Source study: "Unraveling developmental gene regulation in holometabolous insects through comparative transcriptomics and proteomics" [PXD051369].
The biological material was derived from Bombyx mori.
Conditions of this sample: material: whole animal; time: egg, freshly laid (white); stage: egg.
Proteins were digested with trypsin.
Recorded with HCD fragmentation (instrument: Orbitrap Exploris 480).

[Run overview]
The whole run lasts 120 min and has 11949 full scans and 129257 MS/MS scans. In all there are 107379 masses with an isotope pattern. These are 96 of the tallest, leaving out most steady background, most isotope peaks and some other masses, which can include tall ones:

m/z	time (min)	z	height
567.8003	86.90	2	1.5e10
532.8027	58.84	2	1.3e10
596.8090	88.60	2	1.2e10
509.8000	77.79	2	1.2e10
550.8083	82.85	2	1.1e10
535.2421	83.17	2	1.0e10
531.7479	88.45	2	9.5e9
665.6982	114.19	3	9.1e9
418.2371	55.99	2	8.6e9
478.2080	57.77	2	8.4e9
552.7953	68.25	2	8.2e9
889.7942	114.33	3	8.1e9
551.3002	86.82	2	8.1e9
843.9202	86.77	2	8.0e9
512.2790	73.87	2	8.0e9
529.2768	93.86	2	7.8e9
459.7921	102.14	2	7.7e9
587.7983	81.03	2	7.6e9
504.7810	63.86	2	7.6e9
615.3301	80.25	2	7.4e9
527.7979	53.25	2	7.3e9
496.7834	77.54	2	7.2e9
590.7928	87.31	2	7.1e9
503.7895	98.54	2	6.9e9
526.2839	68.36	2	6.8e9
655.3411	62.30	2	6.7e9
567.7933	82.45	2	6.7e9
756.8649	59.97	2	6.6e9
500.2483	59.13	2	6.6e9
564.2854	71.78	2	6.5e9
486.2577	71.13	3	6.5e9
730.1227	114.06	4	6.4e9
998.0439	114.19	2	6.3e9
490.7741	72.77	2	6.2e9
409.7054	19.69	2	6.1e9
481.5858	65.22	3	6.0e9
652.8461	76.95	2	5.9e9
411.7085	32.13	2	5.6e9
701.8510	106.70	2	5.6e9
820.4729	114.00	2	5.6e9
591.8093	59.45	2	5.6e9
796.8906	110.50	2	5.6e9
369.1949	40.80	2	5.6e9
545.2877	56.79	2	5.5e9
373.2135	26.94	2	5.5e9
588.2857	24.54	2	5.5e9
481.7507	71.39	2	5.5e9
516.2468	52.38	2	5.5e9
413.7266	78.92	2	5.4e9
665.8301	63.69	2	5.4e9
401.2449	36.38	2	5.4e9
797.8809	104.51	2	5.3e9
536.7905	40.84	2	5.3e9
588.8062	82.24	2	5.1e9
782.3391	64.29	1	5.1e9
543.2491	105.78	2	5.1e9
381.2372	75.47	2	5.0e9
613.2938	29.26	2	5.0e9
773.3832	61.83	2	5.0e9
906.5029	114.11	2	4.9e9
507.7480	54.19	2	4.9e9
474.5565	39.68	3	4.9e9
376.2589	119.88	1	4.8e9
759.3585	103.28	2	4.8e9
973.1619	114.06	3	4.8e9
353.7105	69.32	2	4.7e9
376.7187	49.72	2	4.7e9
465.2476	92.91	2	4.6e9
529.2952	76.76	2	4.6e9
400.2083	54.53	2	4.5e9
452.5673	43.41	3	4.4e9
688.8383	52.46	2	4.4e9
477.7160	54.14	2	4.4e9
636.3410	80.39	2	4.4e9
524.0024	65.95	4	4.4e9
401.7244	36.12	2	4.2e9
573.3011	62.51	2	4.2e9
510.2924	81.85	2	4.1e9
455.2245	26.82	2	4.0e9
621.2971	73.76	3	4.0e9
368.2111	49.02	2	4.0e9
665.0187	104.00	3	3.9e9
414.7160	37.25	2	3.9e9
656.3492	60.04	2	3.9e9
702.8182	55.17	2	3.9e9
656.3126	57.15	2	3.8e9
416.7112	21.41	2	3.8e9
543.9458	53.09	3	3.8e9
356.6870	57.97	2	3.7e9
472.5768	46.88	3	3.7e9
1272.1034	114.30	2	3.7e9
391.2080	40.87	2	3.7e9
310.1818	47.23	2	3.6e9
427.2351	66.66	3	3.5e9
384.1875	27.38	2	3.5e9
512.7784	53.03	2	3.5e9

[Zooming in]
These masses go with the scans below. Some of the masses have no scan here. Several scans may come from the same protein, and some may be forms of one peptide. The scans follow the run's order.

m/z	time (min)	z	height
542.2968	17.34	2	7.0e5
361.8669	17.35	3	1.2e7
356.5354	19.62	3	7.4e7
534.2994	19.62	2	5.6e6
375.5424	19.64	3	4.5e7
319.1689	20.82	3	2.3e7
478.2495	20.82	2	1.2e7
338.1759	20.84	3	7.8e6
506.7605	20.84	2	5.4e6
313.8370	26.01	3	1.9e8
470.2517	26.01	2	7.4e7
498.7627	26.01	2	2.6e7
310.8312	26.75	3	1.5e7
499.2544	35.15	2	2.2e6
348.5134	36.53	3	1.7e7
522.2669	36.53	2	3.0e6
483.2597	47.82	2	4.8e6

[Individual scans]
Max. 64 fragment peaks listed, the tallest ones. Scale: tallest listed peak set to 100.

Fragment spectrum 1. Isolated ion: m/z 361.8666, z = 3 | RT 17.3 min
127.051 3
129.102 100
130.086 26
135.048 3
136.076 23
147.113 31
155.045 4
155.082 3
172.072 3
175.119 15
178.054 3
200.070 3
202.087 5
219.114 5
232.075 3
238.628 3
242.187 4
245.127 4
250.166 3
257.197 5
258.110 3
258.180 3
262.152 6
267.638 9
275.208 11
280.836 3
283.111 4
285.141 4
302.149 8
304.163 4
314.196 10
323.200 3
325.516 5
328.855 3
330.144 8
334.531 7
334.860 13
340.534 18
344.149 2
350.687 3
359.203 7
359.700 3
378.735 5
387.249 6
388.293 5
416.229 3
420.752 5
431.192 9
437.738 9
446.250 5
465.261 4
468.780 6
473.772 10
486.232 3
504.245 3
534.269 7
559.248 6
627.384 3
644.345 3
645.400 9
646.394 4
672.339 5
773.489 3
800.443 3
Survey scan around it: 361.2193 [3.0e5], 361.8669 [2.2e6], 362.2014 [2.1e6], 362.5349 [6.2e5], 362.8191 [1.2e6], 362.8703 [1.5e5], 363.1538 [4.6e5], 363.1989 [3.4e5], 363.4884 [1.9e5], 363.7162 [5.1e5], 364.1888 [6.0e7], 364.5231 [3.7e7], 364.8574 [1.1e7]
Assignment: M[Oxidation]YKEQIKK, probability 99%
Peak annotations:
y1-H2O	129.102
y1-NH3	130.086
imm Y	136.076
y1	147.113
y4-NH3²⁺	250.166
y2-H2O	257.197
y2-NH3	258.180
y2	275.208
a2	283.111
y5-H2O²⁺	314.196
y5²⁺	323.200
prec-CH4SO³⁺	340.534
y6-NH3²⁺	378.735
y6²⁺	387.249
y3	388.293
y7²⁺	468.780
b4-CH4SO	504.245
y5-H2O	627.384
y5	645.400
y6	773.489

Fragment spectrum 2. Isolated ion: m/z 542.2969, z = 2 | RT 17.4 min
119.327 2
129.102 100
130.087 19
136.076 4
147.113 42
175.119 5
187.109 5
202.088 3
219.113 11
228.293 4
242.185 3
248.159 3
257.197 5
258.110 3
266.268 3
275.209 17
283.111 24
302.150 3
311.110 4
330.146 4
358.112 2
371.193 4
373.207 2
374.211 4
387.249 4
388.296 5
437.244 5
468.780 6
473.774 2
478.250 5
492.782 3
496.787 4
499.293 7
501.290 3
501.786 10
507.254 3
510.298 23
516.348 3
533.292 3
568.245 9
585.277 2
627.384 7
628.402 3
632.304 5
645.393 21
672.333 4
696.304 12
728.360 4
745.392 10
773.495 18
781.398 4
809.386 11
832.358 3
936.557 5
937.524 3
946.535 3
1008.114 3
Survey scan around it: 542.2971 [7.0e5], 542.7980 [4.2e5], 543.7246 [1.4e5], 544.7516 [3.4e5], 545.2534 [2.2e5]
The same neutral mass as scan 1, in a different charge state and at about the same time. Recurring here: scan 1's y1, y2, y3, y5, y6, y6²⁺ and y7²⁺.
Assignment: M[Oxidation]YKEQIKK, probability 99%
Peak annotations:
y1-H2O	129.102
y1-NH3	130.087
imm Y	136.076
y1	147.113
internal-IK	242.185
y2-H2O	257.197
internal-EQ	258.110
y2	275.209
a2	283.111
b2	311.110
internal-EQI	371.193
y6²⁺	387.249
y3	388.296
y7²⁺	468.780
prec-CH4SO²⁺	510.298
y4	516.348
prec-H2O²⁺	533.292
b4	568.245
y5-H2O	627.384
b5-CH4SO	632.304
y5	645.393
b5	696.304
b6-CH4SO	745.392
y6	773.495
a6	781.398
b6	809.386
y7	936.557

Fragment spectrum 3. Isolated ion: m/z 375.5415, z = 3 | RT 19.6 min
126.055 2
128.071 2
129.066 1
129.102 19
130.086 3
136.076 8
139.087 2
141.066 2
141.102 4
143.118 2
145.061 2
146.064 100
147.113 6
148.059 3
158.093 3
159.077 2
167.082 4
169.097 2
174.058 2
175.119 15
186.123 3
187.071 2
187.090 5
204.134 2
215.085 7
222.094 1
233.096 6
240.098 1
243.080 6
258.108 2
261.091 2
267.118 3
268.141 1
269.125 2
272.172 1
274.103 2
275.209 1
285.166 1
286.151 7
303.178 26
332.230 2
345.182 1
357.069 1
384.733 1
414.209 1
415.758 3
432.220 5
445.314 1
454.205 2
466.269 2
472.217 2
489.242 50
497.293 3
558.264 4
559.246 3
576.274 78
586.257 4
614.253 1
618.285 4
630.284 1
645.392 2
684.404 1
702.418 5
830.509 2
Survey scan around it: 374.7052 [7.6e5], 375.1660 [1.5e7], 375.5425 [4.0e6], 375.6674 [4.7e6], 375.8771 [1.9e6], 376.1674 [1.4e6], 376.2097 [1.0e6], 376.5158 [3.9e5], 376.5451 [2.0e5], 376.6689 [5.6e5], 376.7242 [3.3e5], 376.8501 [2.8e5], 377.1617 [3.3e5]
Assignment: MYKEQIK[Carbamidomethyl]K, probability 40% or other, probability 60%
Peak annotations:
y1-H2O	129.102
y1-NH3	130.086
imm Y	136.076
y1	147.113
a2	267.118
y2	332.230
y6²⁺	415.758
y3	445.314
y7²⁺	497.293
y5-H2O	684.404
y5	702.418
y6	830.509

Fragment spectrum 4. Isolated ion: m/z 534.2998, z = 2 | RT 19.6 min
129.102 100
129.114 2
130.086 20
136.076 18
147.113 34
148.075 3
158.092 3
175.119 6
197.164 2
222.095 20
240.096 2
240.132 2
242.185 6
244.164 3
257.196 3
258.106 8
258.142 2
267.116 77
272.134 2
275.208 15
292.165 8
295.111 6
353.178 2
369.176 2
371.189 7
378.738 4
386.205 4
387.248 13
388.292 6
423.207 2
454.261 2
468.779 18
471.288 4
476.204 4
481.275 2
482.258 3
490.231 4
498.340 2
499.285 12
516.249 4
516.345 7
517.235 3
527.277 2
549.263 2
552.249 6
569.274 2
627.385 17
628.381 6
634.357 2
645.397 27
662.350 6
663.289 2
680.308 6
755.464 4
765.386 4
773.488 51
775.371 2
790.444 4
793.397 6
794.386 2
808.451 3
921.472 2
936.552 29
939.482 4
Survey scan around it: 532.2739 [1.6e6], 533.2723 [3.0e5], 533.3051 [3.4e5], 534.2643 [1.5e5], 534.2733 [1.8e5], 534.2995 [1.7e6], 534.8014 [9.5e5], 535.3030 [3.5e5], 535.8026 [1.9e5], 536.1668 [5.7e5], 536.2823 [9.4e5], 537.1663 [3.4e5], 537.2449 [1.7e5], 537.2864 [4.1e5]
Compared with scan 1, the neutral mass is about 15.99 Da lighter. The peaks in common include that scan's y1, y2, y3, y5, y6, y6²⁺ and y7²⁺.
Assignment: MYKEQIKK, probability 99%
Peak annotations:
y1-H2O	129.102
y1-NH3	130.086
imm Y	136.076
y1	147.113
internal-EQ-H2O	240.096
internal-IK	242.185
y2-H2O	257.196
internal-EQ	258.106
a2	267.116
y2	275.208
internal-YK	292.165
b2	295.111
y6-NH3²⁺	378.738
internal-KEQ	386.205
y6²⁺	387.248
y3	388.292
b3	423.207
y7²⁺	468.779
y4-H2O	498.340
internal-KEQI	499.285
y4	516.345
b4	552.249
y5-H2O	627.385
y5	645.397
b5	680.308
y6	773.488
b6	793.397
y7	936.552

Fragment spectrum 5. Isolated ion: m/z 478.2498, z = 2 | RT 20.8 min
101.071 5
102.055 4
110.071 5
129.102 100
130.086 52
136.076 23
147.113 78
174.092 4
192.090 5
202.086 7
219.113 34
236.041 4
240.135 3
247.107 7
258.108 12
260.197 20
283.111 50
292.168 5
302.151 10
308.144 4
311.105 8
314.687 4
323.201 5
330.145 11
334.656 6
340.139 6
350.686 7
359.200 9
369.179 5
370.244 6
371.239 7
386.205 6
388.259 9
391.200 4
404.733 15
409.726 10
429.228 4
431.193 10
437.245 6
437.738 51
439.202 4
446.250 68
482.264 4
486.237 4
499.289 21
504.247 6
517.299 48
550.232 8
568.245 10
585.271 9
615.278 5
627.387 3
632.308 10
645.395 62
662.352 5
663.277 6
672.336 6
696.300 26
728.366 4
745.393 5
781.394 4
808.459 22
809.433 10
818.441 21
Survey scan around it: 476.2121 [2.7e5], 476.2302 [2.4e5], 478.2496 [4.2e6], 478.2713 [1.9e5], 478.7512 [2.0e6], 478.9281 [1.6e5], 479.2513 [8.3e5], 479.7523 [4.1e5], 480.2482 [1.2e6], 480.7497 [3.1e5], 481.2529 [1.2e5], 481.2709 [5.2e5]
Relative to scan 1, this peptide measures about 128.09 Da lighter. Recurring here: that scan's y1. Shifted by that mass, divided by the ion's charge: scan 1's y3 to 260.197 (y2 here), y5 to 517.299 (y4 here), y6 to 645.395 (y5 here), y6²⁺ to 323.201 (y5²⁺ here), y7²⁺ to 404.733 (y6²⁺ here).
Assignment: M[Oxidation]YKEQIK, probability 99%
Peak annotations:
imm Q	101.071
imm E	102.055
y1-H2O	129.102
y1-NH3	130.086
imm Y	136.076
y1	147.113
b2-CH4SO	247.107
internal-EQ	258.108
y2	260.197
a2	283.111
internal-YK	292.168
b2	311.105
y5-NH3²⁺	314.687
y5²⁺	323.201
b5-NH3²⁺	340.139
y3-H2O	370.244
internal-KEQ	386.205
y3	388.259
y6²⁺	404.733
b3	439.202
prec-CH4SO²⁺	446.250
y4-H2O	499.289
b4-CH4SO	504.247
y4	517.299
b4-H2O	550.232
b4	568.245
y5-H2O	627.387
b5-CH4SO	632.308
y5	645.395
b5	696.300
b6-CH4SO	745.393
y6	808.459

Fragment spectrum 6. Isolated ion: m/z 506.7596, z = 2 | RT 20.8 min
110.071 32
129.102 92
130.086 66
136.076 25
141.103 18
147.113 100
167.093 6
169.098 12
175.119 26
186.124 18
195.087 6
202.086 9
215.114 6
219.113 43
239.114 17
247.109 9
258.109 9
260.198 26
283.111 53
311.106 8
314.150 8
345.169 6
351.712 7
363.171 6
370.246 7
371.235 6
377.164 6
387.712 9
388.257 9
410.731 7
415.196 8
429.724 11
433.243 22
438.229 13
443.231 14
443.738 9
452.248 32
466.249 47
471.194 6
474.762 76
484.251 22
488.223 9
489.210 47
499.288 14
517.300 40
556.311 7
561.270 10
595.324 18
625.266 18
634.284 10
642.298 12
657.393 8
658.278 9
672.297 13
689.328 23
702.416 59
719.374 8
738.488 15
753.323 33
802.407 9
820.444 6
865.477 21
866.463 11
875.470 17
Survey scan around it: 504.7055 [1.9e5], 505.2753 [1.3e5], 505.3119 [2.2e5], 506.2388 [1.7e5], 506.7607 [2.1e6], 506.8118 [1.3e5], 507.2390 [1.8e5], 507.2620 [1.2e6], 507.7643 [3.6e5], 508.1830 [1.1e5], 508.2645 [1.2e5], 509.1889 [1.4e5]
Relative to scan 5, the neutral mass is about 57.02 Da heavier. Shared peaks include that scan's b2, y1, y2, y3 and y4. Moved by the same mass, divided by the ion's charge: scan 5's b4 to 625.266, b5 to 753.323, y5 to 702.416, y5²⁺ to 351.712, y6 to 865.477.
Assignment: M[Oxidation]YK[Carbamidomethyl]EQIK, probability 90%
Peak annotations:
y1-H2O	129.102
y1-NH3	130.086
imm Y	136.076
y1	147.113
b2-CH4SO	247.109
y2	260.198
a2	283.111
b2	311.106
y5²⁺	351.712
y3-H2O	370.246
b5²⁺	377.164
y3	388.257
y6²⁺	433.243
prec-CH4SO²⁺	474.762
y4-H2O	499.288
y4	517.300
internal-K[Carbamidomethyl]EQI	556.311
b4-CH4SO	561.270
b4	625.266
b5-CH4SO	689.328
y5	702.416
b5	753.323
b6-CH4SO	802.407
y6	865.477

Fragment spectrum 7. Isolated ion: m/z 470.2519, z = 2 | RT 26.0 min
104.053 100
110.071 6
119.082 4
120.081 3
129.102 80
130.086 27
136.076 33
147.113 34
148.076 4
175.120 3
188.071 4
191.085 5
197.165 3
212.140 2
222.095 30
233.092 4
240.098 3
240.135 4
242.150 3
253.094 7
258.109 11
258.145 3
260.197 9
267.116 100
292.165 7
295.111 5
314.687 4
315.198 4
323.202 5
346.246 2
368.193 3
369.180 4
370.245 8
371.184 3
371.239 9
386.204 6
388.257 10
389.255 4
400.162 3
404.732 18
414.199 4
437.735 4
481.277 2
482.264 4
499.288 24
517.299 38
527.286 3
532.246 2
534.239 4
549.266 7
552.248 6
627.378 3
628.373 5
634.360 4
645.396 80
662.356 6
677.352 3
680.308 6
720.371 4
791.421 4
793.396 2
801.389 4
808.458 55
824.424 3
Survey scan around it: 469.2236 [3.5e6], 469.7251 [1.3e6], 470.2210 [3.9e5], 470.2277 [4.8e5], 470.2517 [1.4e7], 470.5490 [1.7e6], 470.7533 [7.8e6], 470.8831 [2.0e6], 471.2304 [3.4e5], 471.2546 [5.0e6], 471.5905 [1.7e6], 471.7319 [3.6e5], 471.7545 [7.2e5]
Compared with scan 5, this peptide measures about 16.00 Da lighter. The peaks in common include that scan's y1, y2, y3, y4, y5, y5²⁺, y6 and y6²⁺. Shifted by that mass: that scan's b2 to 295.111, b4 to 552.248, b5 to 680.308.
Assignment: MYKEQIK, probability 99%
Peak annotations:
imm M	104.053
y1-H2O	129.102
y1-NH3	130.086
imm Y	136.076
y1	147.113
internal-EQ-H2O	240.098
internal-KE-H2O	240.135
internal-QI	242.150
internal-EQ	258.109
internal-KE	258.145
y2	260.197
a2	267.116
internal-YK	292.165
b2	295.111
y5-NH3²⁺	314.687
y5²⁺	323.202
internal-KEQ-H2O	368.193
y3-H2O	370.245
internal-KEQ	386.204
y3	388.257
y6²⁺	404.732
y4-H2O	499.288
y4	517.299
b4-H2O	534.239
internal-YKEQ	549.266
b4	552.248
y5-H2O	627.378
y5-NH3	628.373
y5	645.396
b5	680.308
b6	793.396
y6	808.458

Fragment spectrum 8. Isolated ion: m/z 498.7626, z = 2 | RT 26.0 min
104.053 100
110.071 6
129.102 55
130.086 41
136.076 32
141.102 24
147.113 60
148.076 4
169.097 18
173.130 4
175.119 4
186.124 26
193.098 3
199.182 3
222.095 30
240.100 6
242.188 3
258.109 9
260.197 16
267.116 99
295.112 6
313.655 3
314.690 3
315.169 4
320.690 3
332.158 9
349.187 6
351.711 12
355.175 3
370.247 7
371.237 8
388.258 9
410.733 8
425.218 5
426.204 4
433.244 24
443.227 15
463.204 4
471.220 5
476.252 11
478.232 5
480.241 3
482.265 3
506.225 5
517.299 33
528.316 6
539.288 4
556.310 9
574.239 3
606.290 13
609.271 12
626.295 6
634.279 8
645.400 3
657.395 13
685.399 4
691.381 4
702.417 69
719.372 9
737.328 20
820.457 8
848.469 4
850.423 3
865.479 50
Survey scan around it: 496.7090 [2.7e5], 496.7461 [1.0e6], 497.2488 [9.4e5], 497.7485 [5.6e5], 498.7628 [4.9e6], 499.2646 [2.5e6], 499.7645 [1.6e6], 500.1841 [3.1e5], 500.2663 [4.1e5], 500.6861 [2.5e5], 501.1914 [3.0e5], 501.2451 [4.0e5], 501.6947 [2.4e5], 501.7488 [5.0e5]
Relative to scan 7, the neutral mass is about 57.02 Da heavier. The peaks in common include scan 7's b2, y1, y2, y3 and y4. Shifted by that mass, divided by the ion's charge: that scan's b4 to 609.271, b5 to 737.328, b6 to 850.423, y5 to 702.417, y5²⁺ to 351.711.
Assignment: MYK[Carbamidomethyl]EQIK, probability 75% or other, probability 25%
Peak annotations:
imm M	104.053
y1-H2O	129.102
y1-NH3	130.086
imm Y	136.076
y1	147.113
internal-EQ-H2O	240.100
y2-H2O	242.188
internal-EQ	258.109
y2	260.197
a2	267.116
b2	295.112
internal-K[Carbamidomethyl]E	315.169
internal-YK[Carbamidomethyl]	349.187
y5²⁺	351.711
y3-H2O	370.247
y3	388.258
internal-K[Carbamidomethyl]EQ-H2O	425.218
y6²⁺	433.244
internal-K[Carbamidomethyl]EQ	443.227
b3-NH3	463.204
internal-YK[Carbamidomethyl]E	478.232
y4	517.299
internal-K[Carbamidomethyl]EQI	556.310
internal-YK[Carbamidomethyl]EQ	606.290
b4	609.271
y5	702.417
b5	737.328
b6	850.423
y6	865.479

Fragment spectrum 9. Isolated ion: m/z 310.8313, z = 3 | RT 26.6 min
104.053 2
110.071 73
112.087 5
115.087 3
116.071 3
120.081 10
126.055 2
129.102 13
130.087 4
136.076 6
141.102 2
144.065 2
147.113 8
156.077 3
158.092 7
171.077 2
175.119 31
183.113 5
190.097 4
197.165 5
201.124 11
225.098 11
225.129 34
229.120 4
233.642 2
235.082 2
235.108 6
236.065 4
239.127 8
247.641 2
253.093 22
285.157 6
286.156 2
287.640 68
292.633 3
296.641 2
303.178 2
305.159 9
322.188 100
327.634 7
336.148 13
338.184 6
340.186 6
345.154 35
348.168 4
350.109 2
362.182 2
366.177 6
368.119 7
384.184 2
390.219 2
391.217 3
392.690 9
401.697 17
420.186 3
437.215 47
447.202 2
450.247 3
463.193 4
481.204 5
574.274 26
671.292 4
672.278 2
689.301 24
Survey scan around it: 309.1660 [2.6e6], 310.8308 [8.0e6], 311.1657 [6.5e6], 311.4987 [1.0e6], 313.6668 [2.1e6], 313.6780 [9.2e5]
Assignment: KLDHDFR, probability 99%
Peak annotations:
imm H	110.071
imm R-NH3	112.087
imm F	120.081
y1-NH3	158.092
y1	175.119
internal-LD-CO	201.124
internal-DH-CO	225.098
internal-LD	229.120
b4-NH3²⁺	239.127
b4²⁺	247.641
internal-DH	253.093
y4²⁺	287.640
b5-NH3²⁺	296.641
y2	322.188
y5-H2O²⁺	336.148
b3-NH3	340.186
y5²⁺	345.154
internal-LDH	366.177
internal-DHD	368.119
y6-H2O²⁺	392.690
y6²⁺	401.697
y3-NH3	420.186
y3	437.215
internal-LDHD	481.204
y4	574.274
y5-H2O	671.292
y5-NH3	672.278
y5	689.301

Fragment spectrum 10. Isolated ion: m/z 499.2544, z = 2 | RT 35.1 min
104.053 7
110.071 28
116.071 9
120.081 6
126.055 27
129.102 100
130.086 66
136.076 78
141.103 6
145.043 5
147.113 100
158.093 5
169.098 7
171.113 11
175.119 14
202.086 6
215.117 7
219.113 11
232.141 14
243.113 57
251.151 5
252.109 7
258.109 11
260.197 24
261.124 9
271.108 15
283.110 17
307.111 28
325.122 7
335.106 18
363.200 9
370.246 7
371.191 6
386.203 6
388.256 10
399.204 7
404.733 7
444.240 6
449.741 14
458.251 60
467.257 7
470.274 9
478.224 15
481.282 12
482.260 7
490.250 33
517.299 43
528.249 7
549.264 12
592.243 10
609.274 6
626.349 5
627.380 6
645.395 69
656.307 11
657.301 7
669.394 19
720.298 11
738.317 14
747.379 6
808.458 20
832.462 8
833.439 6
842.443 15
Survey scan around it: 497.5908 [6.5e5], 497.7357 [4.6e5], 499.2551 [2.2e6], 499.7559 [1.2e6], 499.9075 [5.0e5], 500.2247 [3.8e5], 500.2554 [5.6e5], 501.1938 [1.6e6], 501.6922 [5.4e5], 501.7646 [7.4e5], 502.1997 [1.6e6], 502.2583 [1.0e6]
Compared with scan 6, the neutral mass is about 15.01 Da lighter. Shared peaks include that scan's y1, y2, y3 and y4. Moved by the same mass: that scan's b5 to 738.317.
Assignment: [Acetyl]-M[Oxidation]YKEQIK, probability 90%
Peak annotations:
imm M	104.053
y1-H2O	129.102
y1-NH3	130.086
imm Y	136.076
y1	147.113
internal-EQ	258.109
y2	260.197
a2	325.122
b2-H2O	335.106
y3-H2O	370.246
internal-EQI	371.191
internal-KEQ	386.203
y3	388.256
y6²⁺	404.733
prec-CH4SO²⁺	467.257
prec-H2O²⁺	490.250
y4	517.299
internal-YKEQ	549.264
b4-H2O	592.243
y5-H2O	627.380
y5	645.395
b5-H2O	720.298
b5	738.317
y6	808.458

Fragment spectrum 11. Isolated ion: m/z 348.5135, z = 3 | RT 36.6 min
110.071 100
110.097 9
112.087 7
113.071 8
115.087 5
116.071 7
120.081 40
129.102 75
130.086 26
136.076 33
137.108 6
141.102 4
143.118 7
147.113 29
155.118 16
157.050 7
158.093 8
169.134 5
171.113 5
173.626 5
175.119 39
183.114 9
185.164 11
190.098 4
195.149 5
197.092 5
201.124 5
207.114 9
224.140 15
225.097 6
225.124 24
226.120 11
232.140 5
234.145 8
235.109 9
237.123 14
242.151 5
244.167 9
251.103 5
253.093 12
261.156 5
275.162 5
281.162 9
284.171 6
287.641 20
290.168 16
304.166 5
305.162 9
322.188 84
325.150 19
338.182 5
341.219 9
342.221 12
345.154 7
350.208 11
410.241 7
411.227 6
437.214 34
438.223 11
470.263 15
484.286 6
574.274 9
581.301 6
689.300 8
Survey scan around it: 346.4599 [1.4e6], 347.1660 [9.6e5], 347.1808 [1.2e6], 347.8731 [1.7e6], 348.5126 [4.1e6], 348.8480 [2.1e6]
Relative to scan 9, the neutral mass is about 113.05 Da heavier. Recurring here: scan 9's y1, y2, y3, y4, y4²⁺, y5 and y5²⁺. Shifted by that mass, divided by the ion's charge: that scan's b4²⁺ to 304.166 (b5²⁺ here).
Assignment: [Delta:H(2)C(2)]-SKLDHDFR, probability 90%
Peak annotations:
imm H	110.071
imm R-NH3	112.087
imm F	120.081
y1-NH3	158.093
y1	175.119
b2-H2O	224.140
internal-DH-CO	225.097
b2-NH3	225.124
b2	242.151
internal-DH	253.093
y4²⁺	287.641
b5²⁺	304.166
y2-NH3	305.162
y2	322.188
y5²⁺	345.154
y3	437.214
b4	470.263
y4	574.274
y5	689.300

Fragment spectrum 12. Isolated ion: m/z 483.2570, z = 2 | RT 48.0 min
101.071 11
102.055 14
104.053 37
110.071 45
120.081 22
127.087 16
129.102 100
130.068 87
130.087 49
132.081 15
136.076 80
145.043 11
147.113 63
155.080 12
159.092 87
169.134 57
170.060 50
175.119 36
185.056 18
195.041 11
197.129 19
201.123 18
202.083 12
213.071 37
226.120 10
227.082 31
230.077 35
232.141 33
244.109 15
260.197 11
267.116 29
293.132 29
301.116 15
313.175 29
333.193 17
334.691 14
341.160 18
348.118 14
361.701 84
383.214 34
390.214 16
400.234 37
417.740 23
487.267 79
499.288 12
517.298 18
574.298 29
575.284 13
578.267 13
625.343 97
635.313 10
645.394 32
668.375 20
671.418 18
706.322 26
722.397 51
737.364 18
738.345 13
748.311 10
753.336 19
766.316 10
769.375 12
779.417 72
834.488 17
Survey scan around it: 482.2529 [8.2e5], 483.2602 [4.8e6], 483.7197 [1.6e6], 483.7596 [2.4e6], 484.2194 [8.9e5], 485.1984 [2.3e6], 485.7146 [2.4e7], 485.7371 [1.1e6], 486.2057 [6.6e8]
Assignment: no peptide assigned

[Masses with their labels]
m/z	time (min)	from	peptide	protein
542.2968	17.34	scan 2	M[Oxidation]YKEQIKK	VG
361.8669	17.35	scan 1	M[Oxidation]YKEQIKK	VG
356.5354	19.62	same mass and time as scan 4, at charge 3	MYKEQIKK	VG
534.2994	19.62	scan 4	MYKEQIKK	VG
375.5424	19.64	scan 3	MYKEQIK[Carbamidomethyl]K (only a guess)	VG, if the peptide is right
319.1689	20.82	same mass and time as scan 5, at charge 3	M[Oxidation]YKEQIK	VG
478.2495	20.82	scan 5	M[Oxidation]YKEQIK	VG
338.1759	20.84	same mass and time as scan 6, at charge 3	M[Oxidation]YK[Carbamidomethyl]EQIK	VG
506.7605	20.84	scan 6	M[Oxidation]YK[Carbamidomethyl]EQIK	VG
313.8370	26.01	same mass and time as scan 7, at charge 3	MYKEQIK	VG
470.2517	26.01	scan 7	MYKEQIK	VG
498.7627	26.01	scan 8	MYK[Carbamidomethyl]EQIK (uncertain)	VG, if the peptide is right
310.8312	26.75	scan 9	KLDHDFR	VG
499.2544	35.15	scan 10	[Acetyl]-M[Oxidation]YKEQIK	VG
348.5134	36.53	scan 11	[Delta:H(2)C(2)]-SKLDHDFR	VG
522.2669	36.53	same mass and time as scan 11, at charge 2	[Delta:H(2)C(2)]-SKLDHDFR	VG
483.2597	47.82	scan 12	no label	-

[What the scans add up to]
- Scans 1, 2, 4, 5, 6, 7, 9, 10 and 11: 4 peptides of Vitellogenin (VG, Q27309). These scans cover residues 1744-1759 of its 1782 residues. Scans 3 and 8 may belong here too.